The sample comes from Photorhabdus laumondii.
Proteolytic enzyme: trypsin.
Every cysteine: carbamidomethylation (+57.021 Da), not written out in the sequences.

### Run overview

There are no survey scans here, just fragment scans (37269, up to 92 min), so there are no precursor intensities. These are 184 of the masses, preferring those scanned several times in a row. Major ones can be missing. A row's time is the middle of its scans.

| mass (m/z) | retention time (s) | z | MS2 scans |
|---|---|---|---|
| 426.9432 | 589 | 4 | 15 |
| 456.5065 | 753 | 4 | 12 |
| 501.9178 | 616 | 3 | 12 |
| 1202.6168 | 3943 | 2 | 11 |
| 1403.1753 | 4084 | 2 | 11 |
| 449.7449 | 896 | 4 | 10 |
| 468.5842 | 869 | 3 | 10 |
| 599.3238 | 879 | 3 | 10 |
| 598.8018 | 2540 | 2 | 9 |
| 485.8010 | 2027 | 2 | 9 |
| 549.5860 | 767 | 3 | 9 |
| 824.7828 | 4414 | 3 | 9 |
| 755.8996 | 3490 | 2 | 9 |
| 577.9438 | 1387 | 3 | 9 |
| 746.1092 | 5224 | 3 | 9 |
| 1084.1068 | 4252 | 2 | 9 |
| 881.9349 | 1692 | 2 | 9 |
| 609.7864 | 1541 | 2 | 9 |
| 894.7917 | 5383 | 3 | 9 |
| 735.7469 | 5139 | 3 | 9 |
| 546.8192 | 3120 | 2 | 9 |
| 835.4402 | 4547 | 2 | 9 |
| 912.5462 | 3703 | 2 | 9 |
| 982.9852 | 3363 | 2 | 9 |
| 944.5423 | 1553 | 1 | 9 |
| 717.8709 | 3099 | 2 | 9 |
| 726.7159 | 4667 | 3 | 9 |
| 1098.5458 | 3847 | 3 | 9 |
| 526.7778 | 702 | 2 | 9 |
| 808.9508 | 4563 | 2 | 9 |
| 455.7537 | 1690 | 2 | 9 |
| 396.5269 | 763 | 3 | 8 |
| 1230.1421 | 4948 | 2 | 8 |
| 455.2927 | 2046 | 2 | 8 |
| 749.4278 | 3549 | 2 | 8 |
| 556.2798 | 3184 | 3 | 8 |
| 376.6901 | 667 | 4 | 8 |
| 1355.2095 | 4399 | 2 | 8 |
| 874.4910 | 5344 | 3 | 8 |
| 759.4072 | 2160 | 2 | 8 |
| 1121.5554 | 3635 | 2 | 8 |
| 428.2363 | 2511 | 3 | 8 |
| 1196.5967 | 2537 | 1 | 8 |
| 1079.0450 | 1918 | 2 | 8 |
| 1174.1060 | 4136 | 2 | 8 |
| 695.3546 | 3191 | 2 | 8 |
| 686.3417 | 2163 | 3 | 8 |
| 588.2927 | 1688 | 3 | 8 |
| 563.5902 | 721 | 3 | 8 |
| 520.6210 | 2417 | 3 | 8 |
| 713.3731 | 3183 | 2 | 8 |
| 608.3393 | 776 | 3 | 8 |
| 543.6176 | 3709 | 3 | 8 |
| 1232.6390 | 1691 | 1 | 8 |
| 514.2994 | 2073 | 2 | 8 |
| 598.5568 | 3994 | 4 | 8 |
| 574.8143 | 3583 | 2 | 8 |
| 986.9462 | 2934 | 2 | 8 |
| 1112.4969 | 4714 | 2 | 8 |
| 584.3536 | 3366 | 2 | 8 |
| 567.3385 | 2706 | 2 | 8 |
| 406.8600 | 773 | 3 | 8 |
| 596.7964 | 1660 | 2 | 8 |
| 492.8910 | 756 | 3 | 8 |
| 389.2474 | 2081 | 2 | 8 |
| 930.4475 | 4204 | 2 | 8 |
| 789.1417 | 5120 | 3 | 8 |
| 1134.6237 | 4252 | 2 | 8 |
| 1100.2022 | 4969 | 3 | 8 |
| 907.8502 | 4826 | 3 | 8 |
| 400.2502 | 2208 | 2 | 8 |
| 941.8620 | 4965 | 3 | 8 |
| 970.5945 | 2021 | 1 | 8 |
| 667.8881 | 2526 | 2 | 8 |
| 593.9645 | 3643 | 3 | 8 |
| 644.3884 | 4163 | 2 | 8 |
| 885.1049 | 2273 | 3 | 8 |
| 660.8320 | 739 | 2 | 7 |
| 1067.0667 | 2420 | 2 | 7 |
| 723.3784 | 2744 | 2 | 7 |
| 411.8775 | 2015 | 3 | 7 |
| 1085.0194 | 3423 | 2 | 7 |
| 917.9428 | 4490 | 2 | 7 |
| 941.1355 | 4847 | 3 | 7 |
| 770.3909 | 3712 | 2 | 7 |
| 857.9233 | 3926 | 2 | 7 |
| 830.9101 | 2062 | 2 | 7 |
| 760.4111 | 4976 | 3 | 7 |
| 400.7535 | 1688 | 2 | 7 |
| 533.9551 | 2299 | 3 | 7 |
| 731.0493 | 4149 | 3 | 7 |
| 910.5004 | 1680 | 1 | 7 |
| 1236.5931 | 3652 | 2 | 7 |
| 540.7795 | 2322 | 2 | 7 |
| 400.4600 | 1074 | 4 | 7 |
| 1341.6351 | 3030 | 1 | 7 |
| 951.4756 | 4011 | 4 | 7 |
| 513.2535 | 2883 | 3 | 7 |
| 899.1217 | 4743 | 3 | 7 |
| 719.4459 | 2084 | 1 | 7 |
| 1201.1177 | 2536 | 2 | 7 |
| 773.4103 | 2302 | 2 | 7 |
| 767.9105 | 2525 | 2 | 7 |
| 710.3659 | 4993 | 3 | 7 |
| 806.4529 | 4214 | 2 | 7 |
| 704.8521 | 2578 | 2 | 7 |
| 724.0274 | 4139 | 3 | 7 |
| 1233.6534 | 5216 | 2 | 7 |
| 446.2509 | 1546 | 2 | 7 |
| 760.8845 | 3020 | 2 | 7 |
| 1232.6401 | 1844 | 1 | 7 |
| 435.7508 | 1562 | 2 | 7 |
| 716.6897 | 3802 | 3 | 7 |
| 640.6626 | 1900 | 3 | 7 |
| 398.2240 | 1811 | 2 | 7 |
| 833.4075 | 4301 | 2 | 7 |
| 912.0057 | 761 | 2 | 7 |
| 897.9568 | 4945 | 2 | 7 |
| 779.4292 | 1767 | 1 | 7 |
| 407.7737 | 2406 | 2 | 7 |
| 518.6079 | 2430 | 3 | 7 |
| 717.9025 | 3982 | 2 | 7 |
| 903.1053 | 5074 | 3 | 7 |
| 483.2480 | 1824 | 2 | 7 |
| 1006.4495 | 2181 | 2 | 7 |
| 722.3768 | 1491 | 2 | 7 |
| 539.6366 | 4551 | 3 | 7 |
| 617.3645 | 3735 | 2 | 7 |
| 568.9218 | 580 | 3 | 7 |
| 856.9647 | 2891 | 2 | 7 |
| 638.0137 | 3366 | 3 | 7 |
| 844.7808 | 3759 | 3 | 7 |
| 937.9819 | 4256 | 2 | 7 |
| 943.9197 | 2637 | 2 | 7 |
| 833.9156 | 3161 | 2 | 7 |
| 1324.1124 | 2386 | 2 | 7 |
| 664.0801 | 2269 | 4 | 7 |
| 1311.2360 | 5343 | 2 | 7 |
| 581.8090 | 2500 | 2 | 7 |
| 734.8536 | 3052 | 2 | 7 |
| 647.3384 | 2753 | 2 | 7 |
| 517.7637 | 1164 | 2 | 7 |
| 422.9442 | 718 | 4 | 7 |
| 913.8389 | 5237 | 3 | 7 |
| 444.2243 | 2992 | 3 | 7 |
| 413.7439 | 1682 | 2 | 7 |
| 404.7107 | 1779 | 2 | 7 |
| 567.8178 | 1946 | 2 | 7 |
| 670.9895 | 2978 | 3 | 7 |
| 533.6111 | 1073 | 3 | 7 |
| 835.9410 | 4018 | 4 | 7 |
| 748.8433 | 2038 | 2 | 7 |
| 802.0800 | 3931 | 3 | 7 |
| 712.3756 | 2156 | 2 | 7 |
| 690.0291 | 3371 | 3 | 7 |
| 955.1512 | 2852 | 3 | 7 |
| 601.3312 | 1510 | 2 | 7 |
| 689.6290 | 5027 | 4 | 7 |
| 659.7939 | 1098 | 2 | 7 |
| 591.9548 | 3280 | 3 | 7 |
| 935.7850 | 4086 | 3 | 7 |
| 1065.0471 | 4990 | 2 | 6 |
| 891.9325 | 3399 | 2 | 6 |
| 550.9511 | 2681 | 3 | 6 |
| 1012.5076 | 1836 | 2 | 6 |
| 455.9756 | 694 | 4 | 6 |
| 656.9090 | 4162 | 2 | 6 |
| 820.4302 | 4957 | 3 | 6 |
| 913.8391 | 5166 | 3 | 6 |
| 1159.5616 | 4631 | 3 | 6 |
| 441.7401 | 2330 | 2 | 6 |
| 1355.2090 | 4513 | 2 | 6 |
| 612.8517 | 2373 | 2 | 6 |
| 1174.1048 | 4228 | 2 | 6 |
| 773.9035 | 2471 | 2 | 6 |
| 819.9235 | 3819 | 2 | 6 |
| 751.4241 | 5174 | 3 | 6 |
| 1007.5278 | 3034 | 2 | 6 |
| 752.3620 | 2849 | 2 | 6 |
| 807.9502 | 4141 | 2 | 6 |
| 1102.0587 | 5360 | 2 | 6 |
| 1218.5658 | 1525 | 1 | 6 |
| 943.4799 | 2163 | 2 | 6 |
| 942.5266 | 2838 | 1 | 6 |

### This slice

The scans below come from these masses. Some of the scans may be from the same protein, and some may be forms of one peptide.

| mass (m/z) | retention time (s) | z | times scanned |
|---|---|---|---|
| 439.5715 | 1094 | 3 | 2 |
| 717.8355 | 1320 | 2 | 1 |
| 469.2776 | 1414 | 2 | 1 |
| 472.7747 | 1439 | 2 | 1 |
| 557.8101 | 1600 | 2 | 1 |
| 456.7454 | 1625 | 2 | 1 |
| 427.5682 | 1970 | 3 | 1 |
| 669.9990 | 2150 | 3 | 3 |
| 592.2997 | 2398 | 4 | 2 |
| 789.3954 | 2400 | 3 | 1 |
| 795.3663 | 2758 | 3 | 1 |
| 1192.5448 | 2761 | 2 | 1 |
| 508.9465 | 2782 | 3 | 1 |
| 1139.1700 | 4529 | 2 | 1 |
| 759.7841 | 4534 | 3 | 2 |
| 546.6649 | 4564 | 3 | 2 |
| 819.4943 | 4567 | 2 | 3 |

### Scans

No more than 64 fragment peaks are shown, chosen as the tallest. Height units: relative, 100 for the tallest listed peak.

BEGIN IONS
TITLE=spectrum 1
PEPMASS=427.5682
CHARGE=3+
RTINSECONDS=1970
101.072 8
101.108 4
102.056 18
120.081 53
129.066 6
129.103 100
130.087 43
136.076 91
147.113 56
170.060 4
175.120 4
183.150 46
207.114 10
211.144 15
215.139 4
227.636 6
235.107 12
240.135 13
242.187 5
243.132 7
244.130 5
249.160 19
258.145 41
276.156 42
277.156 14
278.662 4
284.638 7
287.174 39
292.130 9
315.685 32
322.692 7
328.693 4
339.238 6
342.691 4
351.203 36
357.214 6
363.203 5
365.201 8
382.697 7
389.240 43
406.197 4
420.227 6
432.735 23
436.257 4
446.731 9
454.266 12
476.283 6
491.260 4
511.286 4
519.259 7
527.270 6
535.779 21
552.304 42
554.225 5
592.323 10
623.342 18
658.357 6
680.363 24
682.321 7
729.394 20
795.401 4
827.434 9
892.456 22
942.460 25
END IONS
Match: PIKDFGAYIEK (prob. 0.99)
Protein: NADP-dependent malic enzyme (GPY51_00960, A0A6L9JEY3)
Identified fragments: 129.103 = y1-H2O, 136.076 = Y immonium, 147.113 = y1, 120.081 = F immonium, 183.150 = a2, 130.087 = y1-NH3, 389.240 = y3, 276.156 = y2, 552.304 = y4, 258.145 = y2-H2O, 942.460 = y8, 680.363 = y6, 892.456 = b8, 535.779 = y9^2+, 729.394 = b7, 249.160 = int. YI-CO, 102.056 = E immonium, 623.342 = y5, 211.144 = b2, 277.156 = int. YI, 454.266 = b4, 235.107 = int. AY, 207.114 = int. AY-CO, 592.323 = y10^2+, 446.731 = b8^2+, 827.434 = y7, 292.130 = int. GAY, 101.072 = int. GA-CO, 365.201 = b7^2+, 243.132 = int. IE, 527.270 = y9-NH3^2+, 227.636 = b4^2+, 339.238 = b3, 129.066 = int. GA, 658.357 = b6, 357.214 = int. IKD, 244.130 = int. KD, 242.187 = int. IK, 436.257 = b4-H2O, 406.197 = int. YIE, 101.108 = K immonium, 215.139 = int. IE-CO

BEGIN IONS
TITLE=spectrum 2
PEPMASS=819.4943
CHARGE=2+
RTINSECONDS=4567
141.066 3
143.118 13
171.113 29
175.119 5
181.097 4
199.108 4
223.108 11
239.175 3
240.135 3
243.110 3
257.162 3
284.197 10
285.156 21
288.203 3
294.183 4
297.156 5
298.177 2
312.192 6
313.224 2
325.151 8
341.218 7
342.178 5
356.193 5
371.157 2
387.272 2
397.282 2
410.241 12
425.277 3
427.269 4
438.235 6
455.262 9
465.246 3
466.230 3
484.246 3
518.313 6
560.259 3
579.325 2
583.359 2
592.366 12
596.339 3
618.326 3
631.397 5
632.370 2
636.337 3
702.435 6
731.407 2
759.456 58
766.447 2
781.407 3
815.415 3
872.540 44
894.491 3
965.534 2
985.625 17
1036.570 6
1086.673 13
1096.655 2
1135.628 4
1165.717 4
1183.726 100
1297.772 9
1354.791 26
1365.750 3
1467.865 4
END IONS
Match: AVIGNPTLIGAIMVLR (prob. 0.99)
Protein: NADP-dependent malic enzyme (GPY51_00960, A0A6L9JEY3)
Identified fragments: 1183.726 = y11, 759.456 = y7, 872.540 = y8, 171.113 = b2, 1354.791 = y13, 285.156 = int. IGN, 985.625 = y9, 1086.673 = y10, 143.118 = a2, 592.366 = y11^2+, 284.197 = b3, 455.262 = b5, 1297.772 = y12, 341.218 = b4, 518.313 = y4, 438.235 = b5-NH3, 702.435 = y6, 312.192 = int. PTL, 175.119 = y1, 631.397 = y5, 1165.717 = y11-H2O, 1467.865 = y14, 427.269 = a5, 199.108 = int. PT, 294.183 = int. PTL-H2O, 181.097 = int. PT-H2O, 288.203 = y2, 636.337 = b7-NH3, 425.277 = int. PTLI, 766.447 = b8, 387.272 = y3, 583.359 = y11-H2O^2+, 313.224 = a4
Looks chimeric with: SATELVAALSDFATLK/2 at m/z 818.94, with 781.407 = y7, 894.491 = y8, 965.534 = y9, 1036.570 = y10, 1135.628 = y11

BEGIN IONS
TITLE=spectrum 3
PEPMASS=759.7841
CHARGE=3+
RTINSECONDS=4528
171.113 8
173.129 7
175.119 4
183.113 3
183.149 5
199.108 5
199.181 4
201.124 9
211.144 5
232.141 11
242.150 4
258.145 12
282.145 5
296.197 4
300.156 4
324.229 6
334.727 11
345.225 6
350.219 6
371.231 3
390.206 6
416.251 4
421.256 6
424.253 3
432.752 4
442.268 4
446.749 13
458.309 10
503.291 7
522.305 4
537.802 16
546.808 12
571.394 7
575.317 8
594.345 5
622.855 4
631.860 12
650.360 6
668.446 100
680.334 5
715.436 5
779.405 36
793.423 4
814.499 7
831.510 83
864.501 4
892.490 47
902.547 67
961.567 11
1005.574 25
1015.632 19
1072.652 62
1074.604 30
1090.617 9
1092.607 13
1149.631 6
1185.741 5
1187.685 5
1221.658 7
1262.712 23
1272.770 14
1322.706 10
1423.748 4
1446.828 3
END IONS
Match: VLHATQELISLGLAYPILIGR (prob. 0.99)
Protein: NADP-dependent malic enzyme (GPY51_00960, A0A6L9JEY3)
Identified fragments: 668.446 = y6, 831.510 = y7, 902.547 = y8, 1072.652 = y10, 892.490 = b8, 779.405 = b7, 1074.604 = b10-H2O, 1005.574 = b9, 1262.712 = b12, 1015.632 = y9, 537.802 = b10-H2O^2+, 1272.770 = y12, 446.749 = b8^2+, 1092.607 = b10, 631.860 = b12^2+, 546.808 = b10^2+, 258.145 = int. SLG, 334.727 = y6^2+, 232.141 = y2, 458.309 = y4, 201.124 = int. IS, 171.113 = int. LG, 814.499 = y15^2+, 173.129 = int. IS-CO, 503.291 = b9^2+, 571.394 = y5, 390.206 = b7^2+, 350.219 = b3, 324.229 = int. PIL, 345.225 = y3, 650.360 = b6, 421.256 = b4, 1187.685 = b11-H2O, 1185.741 = y11, 183.149 = int. PI-CO, 594.345 = b11-H2O^2+, 211.144 = int. PI, 242.150 = int. GLA, 175.119 = y1, 622.855 = b12-H2O^2+, 522.305 = b5, 864.501 = a8, 183.113 = int. IS-H2O, 1446.828 = b14, 371.231 = int. ISLG

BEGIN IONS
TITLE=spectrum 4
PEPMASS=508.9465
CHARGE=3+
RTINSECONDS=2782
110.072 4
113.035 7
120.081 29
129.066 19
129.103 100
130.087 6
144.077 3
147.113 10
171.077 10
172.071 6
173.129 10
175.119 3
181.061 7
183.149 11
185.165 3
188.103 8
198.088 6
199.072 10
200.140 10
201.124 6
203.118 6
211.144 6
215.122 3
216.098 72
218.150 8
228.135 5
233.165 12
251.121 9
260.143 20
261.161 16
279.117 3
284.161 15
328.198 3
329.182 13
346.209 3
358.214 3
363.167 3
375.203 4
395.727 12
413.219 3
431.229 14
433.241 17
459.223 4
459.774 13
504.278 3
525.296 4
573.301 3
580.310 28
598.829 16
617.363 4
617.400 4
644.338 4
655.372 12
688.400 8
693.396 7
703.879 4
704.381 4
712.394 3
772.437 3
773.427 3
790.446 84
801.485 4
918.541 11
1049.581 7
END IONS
Match: TNLFMKPIFSQAK (prob. 0.99)
Protein: NADP-dependent malic enzyme (GPY51_00960, A0A6L9JEY3)
Identified fragments: 129.103 = y1-H2O, 790.446 = y7, 216.098 = b2, 120.081 = F immonium, 580.310 = y5, 260.143 = int. MK, 433.241 = y4, 598.829 = y10^2+, 261.161 = int. LF, 459.774 = y8^2+, 329.182 = b3, 395.727 = y7^2+, 233.165 = int. LF-CO, 655.372 = y11^2+, 183.149 = int. PI-CO, 918.541 = y8, 199.072 = b2-NH3, 200.140 = y2-H2O, 147.113 = y1, 251.121 = int. FM-CO, 218.150 = y2, 188.103 = a2, 693.396 = y6, 1049.581 = y9, 198.088 = b2-H2O, 130.087 = y1-NH3, 211.144 = int. PI, 201.124 = y2-NH3, 228.135 = int. NL, 704.381 = y12-NH3^2+ isotope, 375.203 = int. NLF, 525.296 = y9^2+, 644.338 = int. PIFSQA, 703.879 = y12-NH3^2+, 459.223 = b4-NH3, 279.117 = int. FM, 573.301 = int. PIFSQ, 346.209 = y3, 712.394 = y12^2+, 772.437 = y7-H2O, 358.214 = int. PIF, 773.427 = y7-NH3, 328.198 = y3-H2O, 363.167 = int. FSQ

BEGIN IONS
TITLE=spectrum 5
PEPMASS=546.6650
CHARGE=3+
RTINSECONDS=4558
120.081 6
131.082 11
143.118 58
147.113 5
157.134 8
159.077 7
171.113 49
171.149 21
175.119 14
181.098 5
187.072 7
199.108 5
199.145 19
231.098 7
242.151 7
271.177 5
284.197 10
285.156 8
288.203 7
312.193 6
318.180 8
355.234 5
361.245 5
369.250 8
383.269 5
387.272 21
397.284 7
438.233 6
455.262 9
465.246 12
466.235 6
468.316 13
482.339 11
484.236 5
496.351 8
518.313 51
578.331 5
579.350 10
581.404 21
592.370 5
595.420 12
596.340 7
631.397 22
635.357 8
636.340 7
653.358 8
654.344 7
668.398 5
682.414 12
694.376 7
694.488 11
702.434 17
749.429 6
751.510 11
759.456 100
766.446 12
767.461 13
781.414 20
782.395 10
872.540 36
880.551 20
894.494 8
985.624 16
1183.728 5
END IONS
Same neutral mass as scan 2, in a different charge state and at about the same time. Shared peaks include scan 2's y4, y5, y6, y7, y8, y9, y11 and y11^2+.
Match: AVIGNPTLIGAIMVLR (prob. 0.99)
Protein: NADP-dependent malic enzyme (GPY51_00960, A0A6L9JEY3)
Identified fragments: 759.456 = y7, 143.118 = a2, 518.313 = y4, 171.113 = b2, 872.540 = y8, 631.397 = y5, 387.272 = y3, 702.434 = y6, 985.624 = y9, 175.119 = y1, 766.446 = b8, 284.197 = b3, 455.262 = b5, 285.156 = int. IGN, 635.357 = b7-H2O, 653.358 = b7, 242.151 = int. IGA, 288.203 = y2, 636.340 = b7-NH3, 438.233 = b5-NH3, 312.193 = int. PTL, 355.234 = int. LIGA, 181.098 = int. PT-H2O, 199.108 = int. PT, 592.370 = y11^2+, 271.177 = y2-NH3, 1183.728 = y11
Looks chimeric with: SATELVAALSDFATLK/3 at m/z 546.30, with 147.113 = y1, 159.077 = b2, 361.245 = y3, 579.350 = y5, 694.376 = y6, 781.414 = y7, 894.494 = y8

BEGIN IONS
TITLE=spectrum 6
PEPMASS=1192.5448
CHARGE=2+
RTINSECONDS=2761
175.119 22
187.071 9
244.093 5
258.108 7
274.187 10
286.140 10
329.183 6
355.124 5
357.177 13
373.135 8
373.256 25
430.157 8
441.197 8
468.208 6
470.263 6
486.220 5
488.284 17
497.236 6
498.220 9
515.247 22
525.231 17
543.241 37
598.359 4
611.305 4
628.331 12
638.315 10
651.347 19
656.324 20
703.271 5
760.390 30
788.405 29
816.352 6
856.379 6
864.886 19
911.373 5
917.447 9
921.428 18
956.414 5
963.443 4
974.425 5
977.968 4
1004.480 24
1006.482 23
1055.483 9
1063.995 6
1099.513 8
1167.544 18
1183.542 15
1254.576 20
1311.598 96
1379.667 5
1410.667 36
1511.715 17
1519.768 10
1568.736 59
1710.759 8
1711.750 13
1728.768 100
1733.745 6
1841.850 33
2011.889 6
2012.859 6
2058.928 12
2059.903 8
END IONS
Match: GEADGLICGTVGSYSEHYDVVR (prob. 0.99)
Protein: NADP-dependent malic enzyme (GPY51_00960, A0A6L9JEY3)
Identified fragments: 1728.768 = y15, 1311.598 = y11, 1568.736 = y14, 543.241 = b6, 1410.667 = y12, 1841.850 = y16, 788.405 = y6, 373.256 = y3, 1004.480 = y8, 1006.482 = y18^2+, 515.247 = a6, 175.119 = y1, 656.324 = b7, 1254.576 = y10, 651.347 = y5, 864.886 = y15^2+, 1167.544 = y9, 921.428 = y16^2+, 525.231 = b6-H2O, 488.284 = y4, 1511.715 = y13, 1183.542 = p-H2O^2+, 357.177 = int. ADGL, 1711.750 = y15-NH3, 628.331 = a7, 274.187 = y2, 286.140 = int. DGL, 638.315 = b7-H2O, 187.071 = b2, 917.447 = y7, 1055.483 = b11-H2O, 1099.513 = y20^2+, 430.157 = b5, 1710.759 = y15-H2O, 373.135 = b4, 258.108 = b3, 856.379 = y15-NH3^2+, 1733.745 = b17, 1063.995 = y19^2+, 816.352 = b8, 956.414 = b10-H2O, 974.425 = b10, 355.124 = b4-H2O, 244.093 = int. ADG, 977.968 = y17^2+

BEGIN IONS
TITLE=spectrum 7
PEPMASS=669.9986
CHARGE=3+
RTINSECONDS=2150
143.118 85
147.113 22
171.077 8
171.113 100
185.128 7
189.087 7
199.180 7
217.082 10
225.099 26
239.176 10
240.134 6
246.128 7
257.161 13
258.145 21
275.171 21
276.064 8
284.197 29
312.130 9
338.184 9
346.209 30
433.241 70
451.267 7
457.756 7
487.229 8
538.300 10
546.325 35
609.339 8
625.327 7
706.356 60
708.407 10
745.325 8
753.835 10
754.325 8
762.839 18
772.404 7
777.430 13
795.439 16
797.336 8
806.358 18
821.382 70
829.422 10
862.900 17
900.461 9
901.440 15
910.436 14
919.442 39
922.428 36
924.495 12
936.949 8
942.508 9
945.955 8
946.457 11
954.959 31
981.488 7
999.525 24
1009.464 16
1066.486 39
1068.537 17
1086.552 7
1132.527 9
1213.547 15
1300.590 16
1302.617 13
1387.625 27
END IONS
Match: VALLSHSSFGSTDCLSAQK (prob. 0.99)
Protein: NADP-dependent malic enzyme (GPY51_00960, A0A6L9JEY3)
Identified fragments: 171.113 = b2, 143.118 = a2, 821.382 = y7, 433.241 = y4, 706.356 = y6, 1066.486 = y10, 919.442 = y17^2+, 922.428 = y8, 546.325 = y5, 954.959 = y18^2+, 346.209 = y3, 284.197 = b3, 1387.625 = y13, 225.099 = int. SH, 999.525 = b10, 147.113 = y1, 258.145 = y2-NH3, 275.171 = y2, 762.839 = y14^2+, 806.358 = y15^2+, 862.900 = y16^2+, 1009.464 = y9, 1300.590 = y12, 795.439 = b8, 1213.547 = y11, 910.436 = y17-H2O^2+, 777.430 = b8-H2O, 257.161 = y2-H2O, 924.495 = b9-H2O, 946.457 = y18-H2O^2+ isotope, 753.835 = y14-H2O^2+, 708.407 = b7, 217.082 = int. TD, 942.508 = b9, 312.130 = int. SHS, 338.184 = int. LSH, 171.077 = int. ST-H2O, 945.955 = y18-H2O^2+, 754.325 = y14-NH3^2+, 276.064 = int. DC, 185.128 = int. AL, 451.267 = int. LLSH, 189.087 = int. ST, 1086.552 = b11

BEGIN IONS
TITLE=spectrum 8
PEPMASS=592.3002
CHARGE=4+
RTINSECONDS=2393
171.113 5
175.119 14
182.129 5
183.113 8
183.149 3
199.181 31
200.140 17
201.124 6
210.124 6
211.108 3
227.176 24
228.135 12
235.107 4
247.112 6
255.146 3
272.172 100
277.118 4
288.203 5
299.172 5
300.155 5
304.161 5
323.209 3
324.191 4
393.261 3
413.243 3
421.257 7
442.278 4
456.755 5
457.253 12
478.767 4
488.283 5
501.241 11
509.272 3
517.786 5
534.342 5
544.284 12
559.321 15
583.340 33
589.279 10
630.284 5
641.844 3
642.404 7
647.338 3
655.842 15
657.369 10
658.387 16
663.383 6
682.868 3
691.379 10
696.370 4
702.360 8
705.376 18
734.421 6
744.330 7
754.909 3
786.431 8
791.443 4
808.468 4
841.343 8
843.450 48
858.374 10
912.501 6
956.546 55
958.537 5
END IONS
Match: LGLHIEAGKDFEVVNNENDPR (prob. 0.99)
Protein: NADP-dependent malic enzyme (GPY51_00960, A0A6L9JEY3)
Identified fragments: 272.172 = y2, 705.376 = b13^2+, 655.842 = b12^2+, 175.119 = y1, 501.241 = y4, 858.374 = y7, 841.343 = y7-NH3, 744.330 = y6, 421.257 = b4, 663.383 = b6, 734.421 = b7, 534.342 = b5, 630.284 = y5, 171.113 = b2, 517.786 = b10^2+, 696.370 = b13-H2O^2+, 791.443 = b8, 393.261 = a4, 255.146 = y2-NH3, 754.909 = b14^2+, 509.272 = b10-NH3^2+

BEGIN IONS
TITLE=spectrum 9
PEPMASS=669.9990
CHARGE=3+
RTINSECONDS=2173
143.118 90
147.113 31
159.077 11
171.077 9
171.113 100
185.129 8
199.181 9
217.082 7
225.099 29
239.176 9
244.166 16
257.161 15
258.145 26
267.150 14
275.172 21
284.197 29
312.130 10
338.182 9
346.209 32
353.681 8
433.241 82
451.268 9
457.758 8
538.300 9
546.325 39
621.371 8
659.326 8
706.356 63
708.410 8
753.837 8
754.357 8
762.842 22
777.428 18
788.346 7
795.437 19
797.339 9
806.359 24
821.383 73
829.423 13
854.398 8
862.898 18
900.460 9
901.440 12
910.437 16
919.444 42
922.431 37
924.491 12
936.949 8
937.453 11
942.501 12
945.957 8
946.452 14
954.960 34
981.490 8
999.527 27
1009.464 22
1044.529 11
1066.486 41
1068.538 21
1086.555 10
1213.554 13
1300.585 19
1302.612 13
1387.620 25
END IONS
The same precursor as scan 7 and at about the same time. Recurring here: that scan's y11, y12, y13, y14^2+, y15^2+, y16^2+, y17^2+ and y18^2+.
Match: VALLSHSSFGSTDCLSAQK (prob. 0.99)
Protein: NADP-dependent malic enzyme (GPY51_00960, A0A6L9JEY3)
Identified fragments: 171.113 = b2, 143.118 = a2, 433.241 = y4, 821.383 = y7, 706.356 = y6, 919.444 = y17^2+, 1066.486 = y10, 546.325 = y5, 922.431 = y8, 954.960 = y18^2+, 346.209 = y3, 147.113 = y1, 284.197 = b3, 225.099 = int. SH, 999.527 = b10, 258.145 = y2-NH3, 1387.620 = y13, 806.359 = y15^2+, 1009.464 = y9, 762.842 = y14^2+, 275.172 = y2, 795.437 = b8, 1300.585 = y12, 777.428 = b8-H2O, 862.898 = y16^2+, 910.437 = y17-H2O^2+, 257.161 = y2-H2O, 946.452 = y18-NH3^2+, 1213.554 = y11, 942.501 = b9, 924.491 = b9-H2O, 159.077 = int. SA, 312.130 = int. SHS, 1086.555 = b11, 451.268 = int. LLSH, 338.182 = int. LSH, 185.129 = int. AL, 621.371 = b6, 708.410 = b7, 945.957 = y18-H2O^2+, 753.837 = y14-H2O^2+, 353.681 = y6^2+, 217.082 = int. TD

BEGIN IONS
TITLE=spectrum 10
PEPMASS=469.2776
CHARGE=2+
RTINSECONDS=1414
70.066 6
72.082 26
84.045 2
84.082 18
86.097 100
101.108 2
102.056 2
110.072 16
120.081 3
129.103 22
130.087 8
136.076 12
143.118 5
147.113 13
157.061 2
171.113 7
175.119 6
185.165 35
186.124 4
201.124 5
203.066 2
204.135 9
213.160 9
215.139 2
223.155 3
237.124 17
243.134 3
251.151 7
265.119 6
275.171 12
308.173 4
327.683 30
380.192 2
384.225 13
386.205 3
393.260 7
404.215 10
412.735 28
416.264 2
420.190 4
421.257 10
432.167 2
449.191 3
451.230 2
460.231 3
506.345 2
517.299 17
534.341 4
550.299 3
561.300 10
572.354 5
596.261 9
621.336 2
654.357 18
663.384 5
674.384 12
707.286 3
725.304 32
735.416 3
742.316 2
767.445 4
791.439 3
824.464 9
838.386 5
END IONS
Relative to scan 8, this peptide measures about 1428.63 Da lighter. Shared peaks include that scan's b2, b4, b5, b6 and b8.
Match: LGLHIEAGK (prob. 0.99)
Protein: NADP-dependent malic enzyme (GPY51_00960, A0A6L9JEY3)
Identified fragments: 86.097 = L/I immonium, 327.683 = y6^2+, 412.735 = y8^2+, 129.103 = y1-H2O, 654.357 = y6, 84.082 = K-NH3 immonium, 517.299 = y5, 110.072 = H immonium, 384.225 = y7^2+, 147.113 = y1, 275.171 = y3, 404.215 = y4, 421.257 = b4, 204.135 = y2, 824.464 = y8, 130.087 = y1-NH3, 393.260 = a4, 171.113 = b2, 251.151 = int. LH, 143.118 = a2, 663.384 = b6, 534.341 = b5, 186.124 = y2-H2O, 308.173 = int. GLH, 767.445 = y7, 223.155 = int. LH-CO, 243.134 = int. IE, 386.205 = y4-H2O, 791.439 = b8, 506.345 = a5, 102.056 = E immonium, 84.045 = E-H2O immonium, 380.192 = int. HIE, 101.108 = K immonium, 215.139 = int. IE-CO, 451.230 = int. HIEA
Looks chimeric with: VIEFNCR/2 at m/z 469.23, with 175.119 = y1, 213.160 = b2, 449.191 = y3, 596.261 = y4, 725.304 = y5, 838.386 = y6

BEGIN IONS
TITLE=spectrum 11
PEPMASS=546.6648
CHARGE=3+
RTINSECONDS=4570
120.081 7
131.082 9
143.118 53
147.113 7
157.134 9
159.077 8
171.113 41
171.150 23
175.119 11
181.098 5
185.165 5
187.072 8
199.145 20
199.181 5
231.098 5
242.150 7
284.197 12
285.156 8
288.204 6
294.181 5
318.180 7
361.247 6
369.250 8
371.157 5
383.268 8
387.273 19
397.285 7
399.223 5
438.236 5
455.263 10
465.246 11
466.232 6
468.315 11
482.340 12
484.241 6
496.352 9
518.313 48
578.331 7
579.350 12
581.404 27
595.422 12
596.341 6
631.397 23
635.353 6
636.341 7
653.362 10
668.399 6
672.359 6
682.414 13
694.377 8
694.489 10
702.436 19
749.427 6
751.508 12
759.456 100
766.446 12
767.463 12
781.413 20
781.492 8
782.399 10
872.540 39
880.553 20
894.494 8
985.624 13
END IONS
The same precursor as scan 5 and at about the same time. Recurring here: scan 5's y2, y3, y4, y5, y6, y7, y8 and y9.
Match: AVIGNPTLIGAIMVLR (prob. 0.99)
Protein: NADP-dependent malic enzyme (GPY51_00960, A0A6L9JEY3)
Identified fragments: 759.456 = y7, 143.118 = a2, 518.313 = y4, 171.113 = b2, 872.540 = y8, 631.397 = y5, 387.273 = y3, 702.436 = y6, 985.624 = y9, 766.446 = b8, 284.197 = b3, 175.119 = y1, 653.362 = b7, 455.263 = b5, 285.156 = int. IGN, 242.150 = int. IGA, 636.341 = b7-NH3, 288.204 = y2, 635.353 = b7-H2O, 749.427 = b8-NH3, 438.236 = b5-NH3
Looks chimeric with: SATELVAALSDFATLK/3 at m/z 546.30, with 147.113 = y1, 159.077 = b2, 361.247 = y3, 579.350 = y5, 672.359 = b7, 694.377 = y6, 781.413 = y7, 894.494 = y8

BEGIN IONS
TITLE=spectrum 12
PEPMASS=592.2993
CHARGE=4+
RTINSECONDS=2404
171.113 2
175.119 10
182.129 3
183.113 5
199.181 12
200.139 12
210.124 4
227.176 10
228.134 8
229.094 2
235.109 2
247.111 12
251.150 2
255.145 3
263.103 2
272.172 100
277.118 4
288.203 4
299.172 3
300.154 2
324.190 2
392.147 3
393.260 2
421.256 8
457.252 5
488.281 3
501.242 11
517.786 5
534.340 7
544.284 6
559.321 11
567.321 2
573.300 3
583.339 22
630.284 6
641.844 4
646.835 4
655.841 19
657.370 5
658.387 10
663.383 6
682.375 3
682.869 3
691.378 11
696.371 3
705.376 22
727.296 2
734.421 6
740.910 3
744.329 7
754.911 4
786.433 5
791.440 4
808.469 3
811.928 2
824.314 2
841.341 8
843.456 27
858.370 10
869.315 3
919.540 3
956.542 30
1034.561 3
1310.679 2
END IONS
The same precursor as scan 8 and at about the same time. Shared peaks include scan 8's b13^2+, b14^2+, y1, y2, y4, y5, y6 and y7.
Match: LGLHIEAGKDFEVVNNENDPR (prob. 0.99)
Protein: NADP-dependent malic enzyme (GPY51_00960, A0A6L9JEY3)
Identified fragments: 272.172 = y2, 705.376 = b13^2+, 655.841 = b12^2+, 501.242 = y4, 858.370 = y7, 175.119 = y1, 841.341 = y7-NH3, 421.256 = b4, 744.329 = y6, 534.340 = b5, 734.421 = b7, 630.284 = y5, 663.383 = b6, 517.786 = b10^2+, 791.440 = b8, 277.118 = int. FE, 646.835 = b12-H2O^2+, 754.911 = b14^2+, 255.145 = y2-NH3, 696.371 = b13-H2O^2+, 919.540 = b9, 1034.561 = b10, 392.147 = int. DFE, 235.109 = int. DF-CO, 393.260 = a4, 171.113 = b2, 1310.679 = b12, 811.928 = b15^2+, 263.103 = int. DF, 251.150 = int. LH, 727.296 = y6-NH3, 229.094 = int. NN

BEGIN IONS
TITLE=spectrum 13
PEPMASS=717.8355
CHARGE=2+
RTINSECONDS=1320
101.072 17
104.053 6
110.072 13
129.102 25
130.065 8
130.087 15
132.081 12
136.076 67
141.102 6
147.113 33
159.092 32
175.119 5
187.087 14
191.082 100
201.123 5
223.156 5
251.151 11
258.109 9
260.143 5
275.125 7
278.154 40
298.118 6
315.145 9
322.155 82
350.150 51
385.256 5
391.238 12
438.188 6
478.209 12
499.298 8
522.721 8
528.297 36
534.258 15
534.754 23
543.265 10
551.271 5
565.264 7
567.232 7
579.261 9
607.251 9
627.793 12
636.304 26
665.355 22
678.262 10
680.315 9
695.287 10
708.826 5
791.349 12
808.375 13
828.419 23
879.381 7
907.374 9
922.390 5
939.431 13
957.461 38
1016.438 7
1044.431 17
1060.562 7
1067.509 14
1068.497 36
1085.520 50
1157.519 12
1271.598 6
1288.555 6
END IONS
Match: YWQEYHHIMK (prob. 0.99)
Protein: NADP-dependent malic enzyme (GPY51_00960, A0A6L9JEY3)
Identified fragments: 322.155 = a2, 136.076 = Y immonium, 350.150 = b2, 1085.520 = y8, 278.154 = y2, 957.461 = y7, 1068.497 = y8-NH3, 528.297 = y4, 147.113 = y1, 159.092 = W immonium, 636.304 = y9^2+, 129.102 = y1-H2O, 828.419 = y6, 534.754 = y8-NH3^2+, 665.355 = y5, 1044.431 = b7, 101.072 = Q immonium, 534.258 = y8-H2O^2+, 130.087 = y1-NH3, 1067.509 = y8-H2O, 110.072 = H immonium, 1157.519 = b8, 391.238 = y3, 627.793 = y9-NH3^2+, 478.209 = b3, 251.151 = int. HI, 543.265 = y8^2+, 907.374 = b6, 258.109 = int. QE, 579.261 = b8^2+, 315.145 = int. WQ, 607.251 = b4, 522.721 = b7^2+, 567.232 = int. EYHH, 1016.438 = a7, 275.125 = int. HH, 879.381 = a6, 438.188 = int. YHH, 1288.555 = b9, 1271.598 = y9, 104.053 = M immonium, 551.271 = int. YHHI, 708.826 = p-H2O^2+, 223.156 = int. HI-CO, 260.143 = y2-H2O

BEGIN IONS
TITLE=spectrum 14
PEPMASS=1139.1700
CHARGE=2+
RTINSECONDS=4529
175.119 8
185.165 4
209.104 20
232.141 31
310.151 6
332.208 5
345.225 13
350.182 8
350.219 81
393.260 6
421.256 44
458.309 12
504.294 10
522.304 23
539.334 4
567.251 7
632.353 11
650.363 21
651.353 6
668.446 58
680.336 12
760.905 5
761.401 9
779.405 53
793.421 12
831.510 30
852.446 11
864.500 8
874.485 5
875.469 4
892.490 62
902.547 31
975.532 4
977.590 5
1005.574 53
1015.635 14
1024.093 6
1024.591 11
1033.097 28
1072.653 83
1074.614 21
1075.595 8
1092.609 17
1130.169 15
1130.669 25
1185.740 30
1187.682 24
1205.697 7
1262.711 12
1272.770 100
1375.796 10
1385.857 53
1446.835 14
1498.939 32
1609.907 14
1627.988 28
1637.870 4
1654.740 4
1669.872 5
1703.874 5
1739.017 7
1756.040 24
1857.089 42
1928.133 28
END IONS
Same neutral mass as scan 3, at another charge and at about the same time. The peaks in common include scan 3's y4, y6, y7, y8, y9, y10, y11 and y12.
Match: VLHATQELISLGLAYPILIGR (prob. 0.99)
Protein: NADP-dependent malic enzyme (GPY51_00960, A0A6L9JEY3)
Identified fragments: 1272.770 = y12, 1072.653 = y10, 350.219 = b3, 892.490 = b8, 668.446 = y6, 1385.857 = y13, 779.405 = b7, 1005.574 = b9, 421.256 = b4, 1857.089 = y17, 1498.939 = y14, 902.547 = y8, 232.141 = y2, 831.510 = y7, 1185.740 = y11, 1627.988 = y15, 1033.097 = y19^2+, 1928.133 = y18, 1130.669 = p-NH3^2+, 1756.040 = y16, 1187.682 = b11-H2O, 522.304 = b5, 650.363 = b6, 209.104 = int. HA, 1092.609 = b10, 1130.169 = p-H2O^2+, 1609.907 = b15, 1015.635 = y9, 1446.835 = b14, 345.225 = y3, 1262.711 = b12, 458.309 = y4, 632.353 = b6-H2O, 1024.591 = y19-NH3^2+, 504.294 = b5-H2O, 1375.796 = b13, 761.401 = b7-H2O, 175.119 = y1, 864.500 = a8, 1205.697 = b11, 1739.017 = y16-NH3, 393.260 = a4, 1024.093 = y19-H2O^2+, 310.151 = int. HAT, 874.485 = b8-H2O, 332.208 = b3-H2O, 977.590 = a9, 185.165 = a2, 875.469 = b8-NH3

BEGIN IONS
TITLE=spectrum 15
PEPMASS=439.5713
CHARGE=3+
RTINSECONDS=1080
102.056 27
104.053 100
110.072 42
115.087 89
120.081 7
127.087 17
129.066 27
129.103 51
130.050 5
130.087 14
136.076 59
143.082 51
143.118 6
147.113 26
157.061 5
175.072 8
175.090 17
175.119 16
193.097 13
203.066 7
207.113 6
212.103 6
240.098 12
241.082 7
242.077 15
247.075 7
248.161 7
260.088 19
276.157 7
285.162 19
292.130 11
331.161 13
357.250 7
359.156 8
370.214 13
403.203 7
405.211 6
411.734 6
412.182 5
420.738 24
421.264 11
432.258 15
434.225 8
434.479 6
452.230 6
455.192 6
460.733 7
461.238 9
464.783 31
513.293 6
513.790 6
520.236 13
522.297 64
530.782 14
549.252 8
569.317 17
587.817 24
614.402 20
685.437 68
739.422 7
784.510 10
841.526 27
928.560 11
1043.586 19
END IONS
Match: AAMDSGVATRPIK (prob. 0.99)
Protein: NADP-dependent malic enzyme (GPY51_00960, A0A6L9JEY3)
Identified fragments: 104.053 = M immonium, 115.087 = a2, 685.437 = y6, 522.297 = y10^2+, 129.103 = y1-H2O, 143.082 = b2, 464.783 = y9^2+, 841.526 = y8, 147.113 = y1, 587.817 = y11^2+, 614.402 = y5, 260.088 = int. DSG, 1043.586 = y10, 242.077 = int. DSG-H2O, 130.087 = y1-NH3, 421.264 = y8^2+, 928.560 = y9, 784.510 = y7, 359.156 = int. DSGV, 175.072 = int. DS-CO, 203.066 = int. DS, 247.075 = int. MD, 357.250 = y3, 513.790 = y10-H2O^2+ isotope, 513.293 = y10-H2O^2+

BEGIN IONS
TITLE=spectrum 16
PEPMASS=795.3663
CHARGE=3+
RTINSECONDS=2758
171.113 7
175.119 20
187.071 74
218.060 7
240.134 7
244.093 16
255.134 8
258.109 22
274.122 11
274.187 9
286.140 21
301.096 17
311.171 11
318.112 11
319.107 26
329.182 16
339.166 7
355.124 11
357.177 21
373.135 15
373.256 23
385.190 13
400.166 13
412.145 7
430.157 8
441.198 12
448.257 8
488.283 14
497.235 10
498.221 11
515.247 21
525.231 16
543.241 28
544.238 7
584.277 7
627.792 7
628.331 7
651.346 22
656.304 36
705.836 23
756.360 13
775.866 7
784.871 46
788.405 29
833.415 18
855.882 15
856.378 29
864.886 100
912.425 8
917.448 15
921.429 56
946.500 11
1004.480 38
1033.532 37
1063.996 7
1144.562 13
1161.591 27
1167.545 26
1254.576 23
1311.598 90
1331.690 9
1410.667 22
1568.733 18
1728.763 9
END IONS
The same neutral mass as scan 6, at another charge and at about the same time. Shared peaks include scan 6's y10, y11, y12, y14, y15, y15^2+, y16^2+ and y19^2+.
Match: GEADGLICGTVGSYSEHYDVVR (prob. 0.99)
Protein: NADP-dependent malic enzyme (GPY51_00960, A0A6L9JEY3)
Identified fragments: 864.886 = y15^2+, 1311.598 = y11, 187.071 = b2, 921.429 = y16^2+, 784.871 = y14^2+, 1004.480 = y8, 856.378 = y15-NH3^2+, 788.405 = y6, 543.241 = b6, 1167.545 = y9, 319.107 = int. CGT, 705.836 = y12^2+, 373.256 = y3, 1254.576 = y10, 651.346 = y5, 258.109 = b3, 1410.667 = y12, 515.247 = a6, 286.140 = int. DGL, 357.177 = int. ADGL, 175.119 = y1, 1568.733 = y14, 301.096 = int. CGT-H2O, 244.093 = int. ADG, 525.231 = b6-H2O, 855.882 = y15-H2O^2+, 373.135 = b4, 917.448 = y7, 488.283 = y4, 756.360 = y13^2+, 274.122 = int. IC, 355.124 = b4-H2O, 1728.763 = y15, 274.187 = y2, 430.157 = b5, 912.425 = y16-H2O^2+, 218.060 = int. CG, 627.792 = y10^2+, 775.866 = y14-H2O^2+, 1063.996 = y19^2+, 584.277 = y9^2+, 544.238 = b6 isotope, 412.145 = b5-H2O, 171.113 = int. GL

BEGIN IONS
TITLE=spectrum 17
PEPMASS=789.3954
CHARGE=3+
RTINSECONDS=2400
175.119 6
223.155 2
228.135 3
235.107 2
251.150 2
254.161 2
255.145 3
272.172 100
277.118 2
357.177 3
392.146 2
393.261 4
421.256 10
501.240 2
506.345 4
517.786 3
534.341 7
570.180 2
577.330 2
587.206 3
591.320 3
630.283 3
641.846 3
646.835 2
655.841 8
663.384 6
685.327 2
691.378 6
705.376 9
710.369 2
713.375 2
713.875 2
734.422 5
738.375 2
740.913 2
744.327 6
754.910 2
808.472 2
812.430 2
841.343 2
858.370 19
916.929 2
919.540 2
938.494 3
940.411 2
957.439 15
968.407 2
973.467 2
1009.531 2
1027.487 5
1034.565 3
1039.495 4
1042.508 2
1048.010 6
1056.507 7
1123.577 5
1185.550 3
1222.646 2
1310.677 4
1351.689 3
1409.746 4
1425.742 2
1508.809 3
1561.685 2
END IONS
Same neutral mass as scan 12, at another charge and at about the same time. Recurring here: that scan's b13^2+, b14^2+, y1, y2, y4, y5, y6 and y7.
Match: LGLHIEAGKDFEVVNNENDPR (prob. 0.99)
Protein: NADP-dependent malic enzyme (GPY51_00960, A0A6L9JEY3)
Identified fragments: 272.172 = y2, 858.370 = y7, 957.439 = y8, 421.256 = b4, 705.376 = b13^2+, 655.841 = b12^2+, 1056.507 = y9, 534.341 = b5, 175.119 = y1, 663.384 = b6, 1048.010 = b19^2+, 744.327 = y6, 734.422 = b7, 393.261 = a4, 1409.746 = b13, 1310.677 = b12, 506.345 = a5, 517.786 = b10^2+, 1508.809 = b14, 1185.550 = y10, 255.145 = y2-NH3, 630.283 = y5, 591.320 = b11^2+, 1034.565 = b10, 973.467 = y17^2+, 919.540 = b9, 501.240 = y4, 754.910 = b14^2+, 251.150 = int. LH, 841.343 = y7-NH3, 277.118 = int. FE, 916.929 = y16^2+, 223.155 = int. LH-CO, 646.835 = b12-H2O^2+, 392.146 = int. DFE, 940.411 = y8-NH3, 254.161 = y2-H2O

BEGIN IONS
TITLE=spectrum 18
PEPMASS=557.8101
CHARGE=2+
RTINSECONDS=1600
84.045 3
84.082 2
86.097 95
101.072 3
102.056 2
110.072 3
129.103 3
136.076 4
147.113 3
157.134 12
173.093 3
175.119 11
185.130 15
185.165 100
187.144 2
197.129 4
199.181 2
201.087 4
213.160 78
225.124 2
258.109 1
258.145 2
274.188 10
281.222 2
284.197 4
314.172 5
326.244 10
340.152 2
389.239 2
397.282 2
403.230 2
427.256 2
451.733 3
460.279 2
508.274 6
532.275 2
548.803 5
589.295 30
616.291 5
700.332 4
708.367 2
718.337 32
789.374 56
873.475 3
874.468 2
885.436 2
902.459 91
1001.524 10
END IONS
Match: IVLAEGEEVR (prob. 0.99)
Protein: NADP-dependent malic enzyme (GPY51_00960, A0A6L9JEY3)
Identified fragments: 185.165 = a2, 86.097 = L/I immonium, 902.459 = y8, 213.160 = b2, 789.374 = y7, 718.337 = y6, 589.295 = y5, 185.130 = int. LA, 157.134 = int. LA-CO, 175.119 = y1, 326.244 = b3, 1001.524 = y9, 274.188 = y2, 548.803 = p-H2O^2+, 314.172 = int. LAE, 201.087 = int. AE, 284.197 = int. VLA, 700.332 = y6-H2O, 451.733 = y8^2+, 84.045 = E-H2O immonium, 173.093 = int. AE-CO, 102.056 = E immonium, 532.275 = y4, 403.230 = y3, 397.282 = b4, 885.436 = y8-NH3, 258.109 = int. AEG

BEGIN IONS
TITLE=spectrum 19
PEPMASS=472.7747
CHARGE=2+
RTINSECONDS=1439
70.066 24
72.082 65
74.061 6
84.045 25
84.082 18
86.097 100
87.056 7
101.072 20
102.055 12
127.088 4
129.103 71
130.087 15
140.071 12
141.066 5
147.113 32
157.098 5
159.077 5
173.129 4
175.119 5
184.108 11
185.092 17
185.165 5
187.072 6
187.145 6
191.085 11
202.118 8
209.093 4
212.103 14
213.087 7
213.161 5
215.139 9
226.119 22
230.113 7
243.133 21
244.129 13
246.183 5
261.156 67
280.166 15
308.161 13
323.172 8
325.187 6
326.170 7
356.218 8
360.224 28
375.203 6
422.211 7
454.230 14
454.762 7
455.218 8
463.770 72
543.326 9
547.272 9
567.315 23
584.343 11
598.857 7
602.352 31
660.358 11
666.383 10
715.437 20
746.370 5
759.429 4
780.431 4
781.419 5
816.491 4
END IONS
Match: QTLELVNK (prob. 0.99)
Protein: NADP-dependent malic enzyme (GPY51_00960, A0A6L9JEY3)
Identified fragments: 86.097 = L/I immonium, 463.770 = p-H2O^2+, 129.103 = y1-H2O, 261.156 = y2, 72.082 = V immonium, 147.113 = y1, 602.352 = y5, 360.224 = y3, 84.045 = E-H2O immonium, 567.315 = b5-H2O, 243.133 = int. LE, 101.072 = a1, 715.437 = y6, 84.082 = K-NH3 immonium, 130.087 = y1-NH3, 212.103 = b2-H2O, 454.230 = b4-H2O, 244.129 = y2-NH3, 102.055 = E immonium, 584.343 = y5-H2O, 666.383 = b6-H2O, 215.139 = int. TL, 455.218 = b4-NH3, 202.118 = a2, 356.218 = int. LEL, 213.087 = b2-NH3, 230.113 = b2, 326.170 = b3-NH3, 87.056 = N immonium, 325.187 = b3-H2O, 74.061 = T immonium, 187.145 = int. TL-CO, 185.165 = int. LV-CO, 213.161 = int. LV, 780.431 = b7-H2O, 816.491 = y7

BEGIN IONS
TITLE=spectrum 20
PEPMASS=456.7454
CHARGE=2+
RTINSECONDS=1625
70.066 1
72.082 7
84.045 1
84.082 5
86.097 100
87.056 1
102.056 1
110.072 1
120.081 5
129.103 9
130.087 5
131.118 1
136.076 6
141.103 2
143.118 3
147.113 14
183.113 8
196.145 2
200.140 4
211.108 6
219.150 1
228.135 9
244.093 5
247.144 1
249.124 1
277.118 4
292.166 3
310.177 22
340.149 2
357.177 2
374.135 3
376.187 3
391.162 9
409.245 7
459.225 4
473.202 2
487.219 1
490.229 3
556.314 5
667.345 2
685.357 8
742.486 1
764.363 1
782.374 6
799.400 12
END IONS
Match: LNEFVYK (prob. 0.99)
Protein: NADP-dependent malic enzyme (GPY51_00960, A0A6L9JEY3)
Identified fragments: 86.097 = L/I immonium, 310.177 = y2, 147.113 = y1, 799.400 = y6, 391.162 = int. NEF, 228.135 = b2, 129.103 = y1-H2O, 685.357 = y5, 409.245 = y3, 72.082 = V immonium, 782.374 = y6-NH3, 211.108 = b2-NH3, 136.076 = Y immonium, 556.314 = y4, 244.093 = int. NE, 130.087 = y1-NH3, 84.082 = K-NH3 immonium, 120.081 = F immonium, 277.118 = int. EF, 200.140 = a2, 490.229 = int. NEFV, 376.187 = int. EFV, 292.166 = y2-H2O, 357.177 = b3, 340.149 = b3-NH3, 667.345 = y5-H2O, 247.144 = int. FV, 84.045 = E-H2O immonium, 102.056 = E immonium, 487.219 = b4-NH3, 87.056 = N immonium, 219.150 = int. FV-CO, 249.124 = int. EF-CO

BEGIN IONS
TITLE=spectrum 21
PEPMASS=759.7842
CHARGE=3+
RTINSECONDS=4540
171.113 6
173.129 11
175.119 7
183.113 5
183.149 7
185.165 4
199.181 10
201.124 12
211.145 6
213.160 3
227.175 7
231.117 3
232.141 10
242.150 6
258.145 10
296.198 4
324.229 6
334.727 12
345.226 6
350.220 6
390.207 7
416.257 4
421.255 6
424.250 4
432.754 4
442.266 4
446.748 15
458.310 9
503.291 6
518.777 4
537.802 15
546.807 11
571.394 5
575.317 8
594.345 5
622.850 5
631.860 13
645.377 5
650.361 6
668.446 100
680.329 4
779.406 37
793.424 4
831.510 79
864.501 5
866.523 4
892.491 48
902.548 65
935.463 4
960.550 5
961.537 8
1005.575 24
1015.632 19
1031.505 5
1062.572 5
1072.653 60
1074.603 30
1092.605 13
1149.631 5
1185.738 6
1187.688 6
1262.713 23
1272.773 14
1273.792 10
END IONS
The same precursor as scan 3 and at about the same time. Shared peaks include scan 3's y6, y6^2+, y7, y8, y9, y10, y11 and y12.
Match: VLHATQELISLGLAYPILIGR (prob. 0.99)
Protein: NADP-dependent malic enzyme (GPY51_00960, A0A6L9JEY3)
Identified fragments: 668.446 = y6, 831.510 = y7, 902.548 = y8, 1072.653 = y10, 892.491 = b8, 779.406 = b7, 1074.603 = b10-H2O, 1005.575 = b9, 1262.713 = b12, 1015.632 = y9, 537.802 = b10-H2O^2+, 446.748 = b8^2+, 1272.773 = y12, 1092.605 = b10, 631.860 = b12^2+, 334.727 = y6^2+, 201.124 = int. IS, 546.807 = b10^2+, 173.129 = int. IS-CO, 199.181 = int. LI-CO, 1273.792 = y12 isotope, 258.145 = int. SLG, 232.141 = y2, 458.310 = y4, 175.119 = y1, 227.175 = int. LI, 390.207 = b7^2+, 183.149 = int. PI-CO, 503.291 = b9^2+, 211.145 = int. PI, 324.229 = int. PIL, 242.150 = int. GLA, 345.226 = y3, 171.113 = int. LG, 650.361 = b6, 1185.738 = y11, 421.255 = b4, 350.220 = b3, 1187.688 = b11-H2O, 571.394 = y5, 594.345 = b11-H2O^2+, 183.113 = int. IS-H2O, 864.501 = a8, 622.850 = b12-H2O^2+, 416.257 = y7^2+, 185.165 = a2, 213.160 = b2

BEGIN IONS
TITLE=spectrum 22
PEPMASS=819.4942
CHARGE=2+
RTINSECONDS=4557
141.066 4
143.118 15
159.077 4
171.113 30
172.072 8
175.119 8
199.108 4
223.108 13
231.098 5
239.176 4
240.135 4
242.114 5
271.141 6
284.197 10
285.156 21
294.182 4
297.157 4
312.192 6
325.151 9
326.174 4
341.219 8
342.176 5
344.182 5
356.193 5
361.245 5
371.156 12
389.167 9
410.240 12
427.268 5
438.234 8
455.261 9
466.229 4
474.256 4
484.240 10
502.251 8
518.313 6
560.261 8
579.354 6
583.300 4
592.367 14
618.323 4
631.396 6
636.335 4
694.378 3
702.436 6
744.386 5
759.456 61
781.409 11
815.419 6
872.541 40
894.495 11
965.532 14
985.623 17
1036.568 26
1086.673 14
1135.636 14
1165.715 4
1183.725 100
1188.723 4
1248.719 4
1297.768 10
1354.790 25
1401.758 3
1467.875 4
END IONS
Same precursor as scan 2 and at about the same time. The peaks in common include that scan's y8, y9, y10, y11, y11^2+, y12, y13 and y14.
Match: AVIGNPTLIGAIMVLR (prob. 0.99)
Protein: NADP-dependent malic enzyme (GPY51_00960, A0A6L9JEY3)
Identified fragments: 1183.725 = y11, 759.456 = y7, 872.541 = y8, 171.113 = b2, 1354.790 = y13, 285.156 = int. IGN, 985.623 = y9, 143.118 = a2, 1086.673 = y10, 592.367 = y11^2+, 1297.768 = y12, 284.197 = b3, 455.261 = b5, 172.072 = int. GN, 438.234 = b5-NH3, 341.219 = b4, 175.119 = y1, 312.192 = int. PTL, 518.313 = y4, 702.436 = y6, 631.396 = y5, 427.268 = a5, 1165.715 = y11-H2O, 636.335 = b7-NH3, 1467.875 = y14, 294.182 = int. PTL-H2O, 199.108 = int. PT
Looks chimeric with: SATELVAALSDFATLK/2 at m/z 818.94, with 159.077 = b2, 361.245 = y3, 389.167 = b4, 502.251 = b5, 579.354 = y5, 694.378 = y6, 781.409 = y7, 894.495 = y8, 965.532 = y9, 1036.568 = y10, 1135.636 = y11, 1248.719 = y12

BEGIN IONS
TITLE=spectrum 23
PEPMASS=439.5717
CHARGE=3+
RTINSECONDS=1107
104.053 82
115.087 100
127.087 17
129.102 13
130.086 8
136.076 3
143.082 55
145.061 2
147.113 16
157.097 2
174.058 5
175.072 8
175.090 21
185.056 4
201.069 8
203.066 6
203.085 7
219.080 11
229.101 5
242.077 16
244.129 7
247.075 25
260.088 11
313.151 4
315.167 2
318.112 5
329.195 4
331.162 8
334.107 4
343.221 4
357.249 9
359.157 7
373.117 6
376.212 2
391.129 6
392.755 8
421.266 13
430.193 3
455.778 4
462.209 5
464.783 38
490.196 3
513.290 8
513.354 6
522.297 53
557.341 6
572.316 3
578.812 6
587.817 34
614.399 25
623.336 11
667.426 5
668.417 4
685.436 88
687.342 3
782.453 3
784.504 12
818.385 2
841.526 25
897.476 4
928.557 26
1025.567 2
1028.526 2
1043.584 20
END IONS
Same precursor as scan 15 and at about the same time. Shared peaks include scan 15's y7, y8, y8^2+, y9, y9^2+, y10, y10^2+ and y11^2+.
Match: AAMDSGVATRPIK (prob. 0.99)
Protein: NADP-dependent malic enzyme (GPY51_00960, A0A6L9JEY3)
Identified fragments: 115.087 = a2, 685.436 = y6, 104.053 = M immonium, 143.082 = b2, 522.297 = y10^2+, 464.783 = y9^2+, 587.817 = y11^2+, 928.557 = y9, 841.526 = y8, 247.075 = int. MD, 614.399 = y5, 175.090 = int. AM-CO, 1043.584 = y10, 147.113 = y1, 242.077 = int. DSG-H2O, 421.266 = y8^2+, 129.102 = y1-H2O, 784.504 = y7, 260.088 = int. DSG, 623.336 = y12^2+, 219.080 = int. MD-CO, 357.249 = y3, 130.086 = y1-NH3, 513.290 = y10-H2O^2+, 392.755 = y7^2+, 175.072 = int. DS-CO, 244.129 = int. SGV, 203.085 = int. AM, 359.157 = int. DSGV, 513.354 = y4, 203.066 = int. DS, 391.129 = int. MDSG, 578.812 = y11-H2O^2+, 318.112 = int. AMD, 667.426 = y6-H2O, 334.107 = int. MDS, 343.221 = y6^2+, 185.056 = int. DS-H2O, 455.778 = y9-H2O^2+, 329.195 = int. ATR, 145.061 = int. SG, 157.097 = int. GV, 315.167 = int. SGVA, 1025.567 = y10-H2O

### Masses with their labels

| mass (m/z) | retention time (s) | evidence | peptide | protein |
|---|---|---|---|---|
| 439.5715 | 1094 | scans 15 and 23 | AAMDSGVATRPIK | NADP-dependent malic enzyme (A0A6L9JEY3) |
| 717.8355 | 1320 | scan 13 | YWQEYHHIMK | NADP-dependent malic enzyme (A0A6L9JEY3) |
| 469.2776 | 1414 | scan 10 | LGLHIEAGK | NADP-dependent malic enzyme (A0A6L9JEY3) |
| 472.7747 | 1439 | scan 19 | QTLELVNK | NADP-dependent malic enzyme (A0A6L9JEY3) |
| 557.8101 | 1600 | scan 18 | IVLAEGEEVR | NADP-dependent malic enzyme (A0A6L9JEY3) |
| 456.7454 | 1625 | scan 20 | LNEFVYK | NADP-dependent malic enzyme (A0A6L9JEY3) |
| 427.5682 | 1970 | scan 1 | PIKDFGAYIEK | NADP-dependent malic enzyme (A0A6L9JEY3) |
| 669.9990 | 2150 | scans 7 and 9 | VALLSHSSFGSTDCLSAQK | NADP-dependent malic enzyme (A0A6L9JEY3) |
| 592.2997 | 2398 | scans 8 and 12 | LGLHIEAGKDFEVVNNENDPR | NADP-dependent malic enzyme (A0A6L9JEY3) |
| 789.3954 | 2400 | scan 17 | LGLHIEAGKDFEVVNNENDPR | NADP-dependent malic enzyme (A0A6L9JEY3) |
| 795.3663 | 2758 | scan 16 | GEADGLICGTVGSYSEHYDVVR | NADP-dependent malic enzyme (A0A6L9JEY3) |
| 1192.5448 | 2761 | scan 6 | GEADGLICGTVGSYSEHYDVVR | NADP-dependent malic enzyme (A0A6L9JEY3) |
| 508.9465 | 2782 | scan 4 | TNLFMKPIFSQAK | NADP-dependent malic enzyme (A0A6L9JEY3) |
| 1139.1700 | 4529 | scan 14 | VLHATQELISLGLAYPILIGR | NADP-dependent malic enzyme (A0A6L9JEY3) |
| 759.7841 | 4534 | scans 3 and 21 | VLHATQELISLGLAYPILIGR | NADP-dependent malic enzyme (A0A6L9JEY3) |
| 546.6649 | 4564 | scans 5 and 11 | AVIGNPTLIGAIMVLR | NADP-dependent malic enzyme (A0A6L9JEY3) |
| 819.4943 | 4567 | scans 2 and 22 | AVIGNPTLIGAIMVLR | NADP-dependent malic enzyme (A0A6L9JEY3) |

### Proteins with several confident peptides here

- Scans 1, 2, 3, 4, 5, 6, 7, 8, 9, 10, 11, 12, 13, 14, 15, 16, 17, 18, 19, 20, 21, 22 and 23: 13 peptides of NADP-dependent malic enzyme (GPY51_00960, A0A6L9JEY3). These scans cover residues 399-439, 445-475, 486-506, 510-519, 531-568, 629-647 and 650-657 of its 759 residues.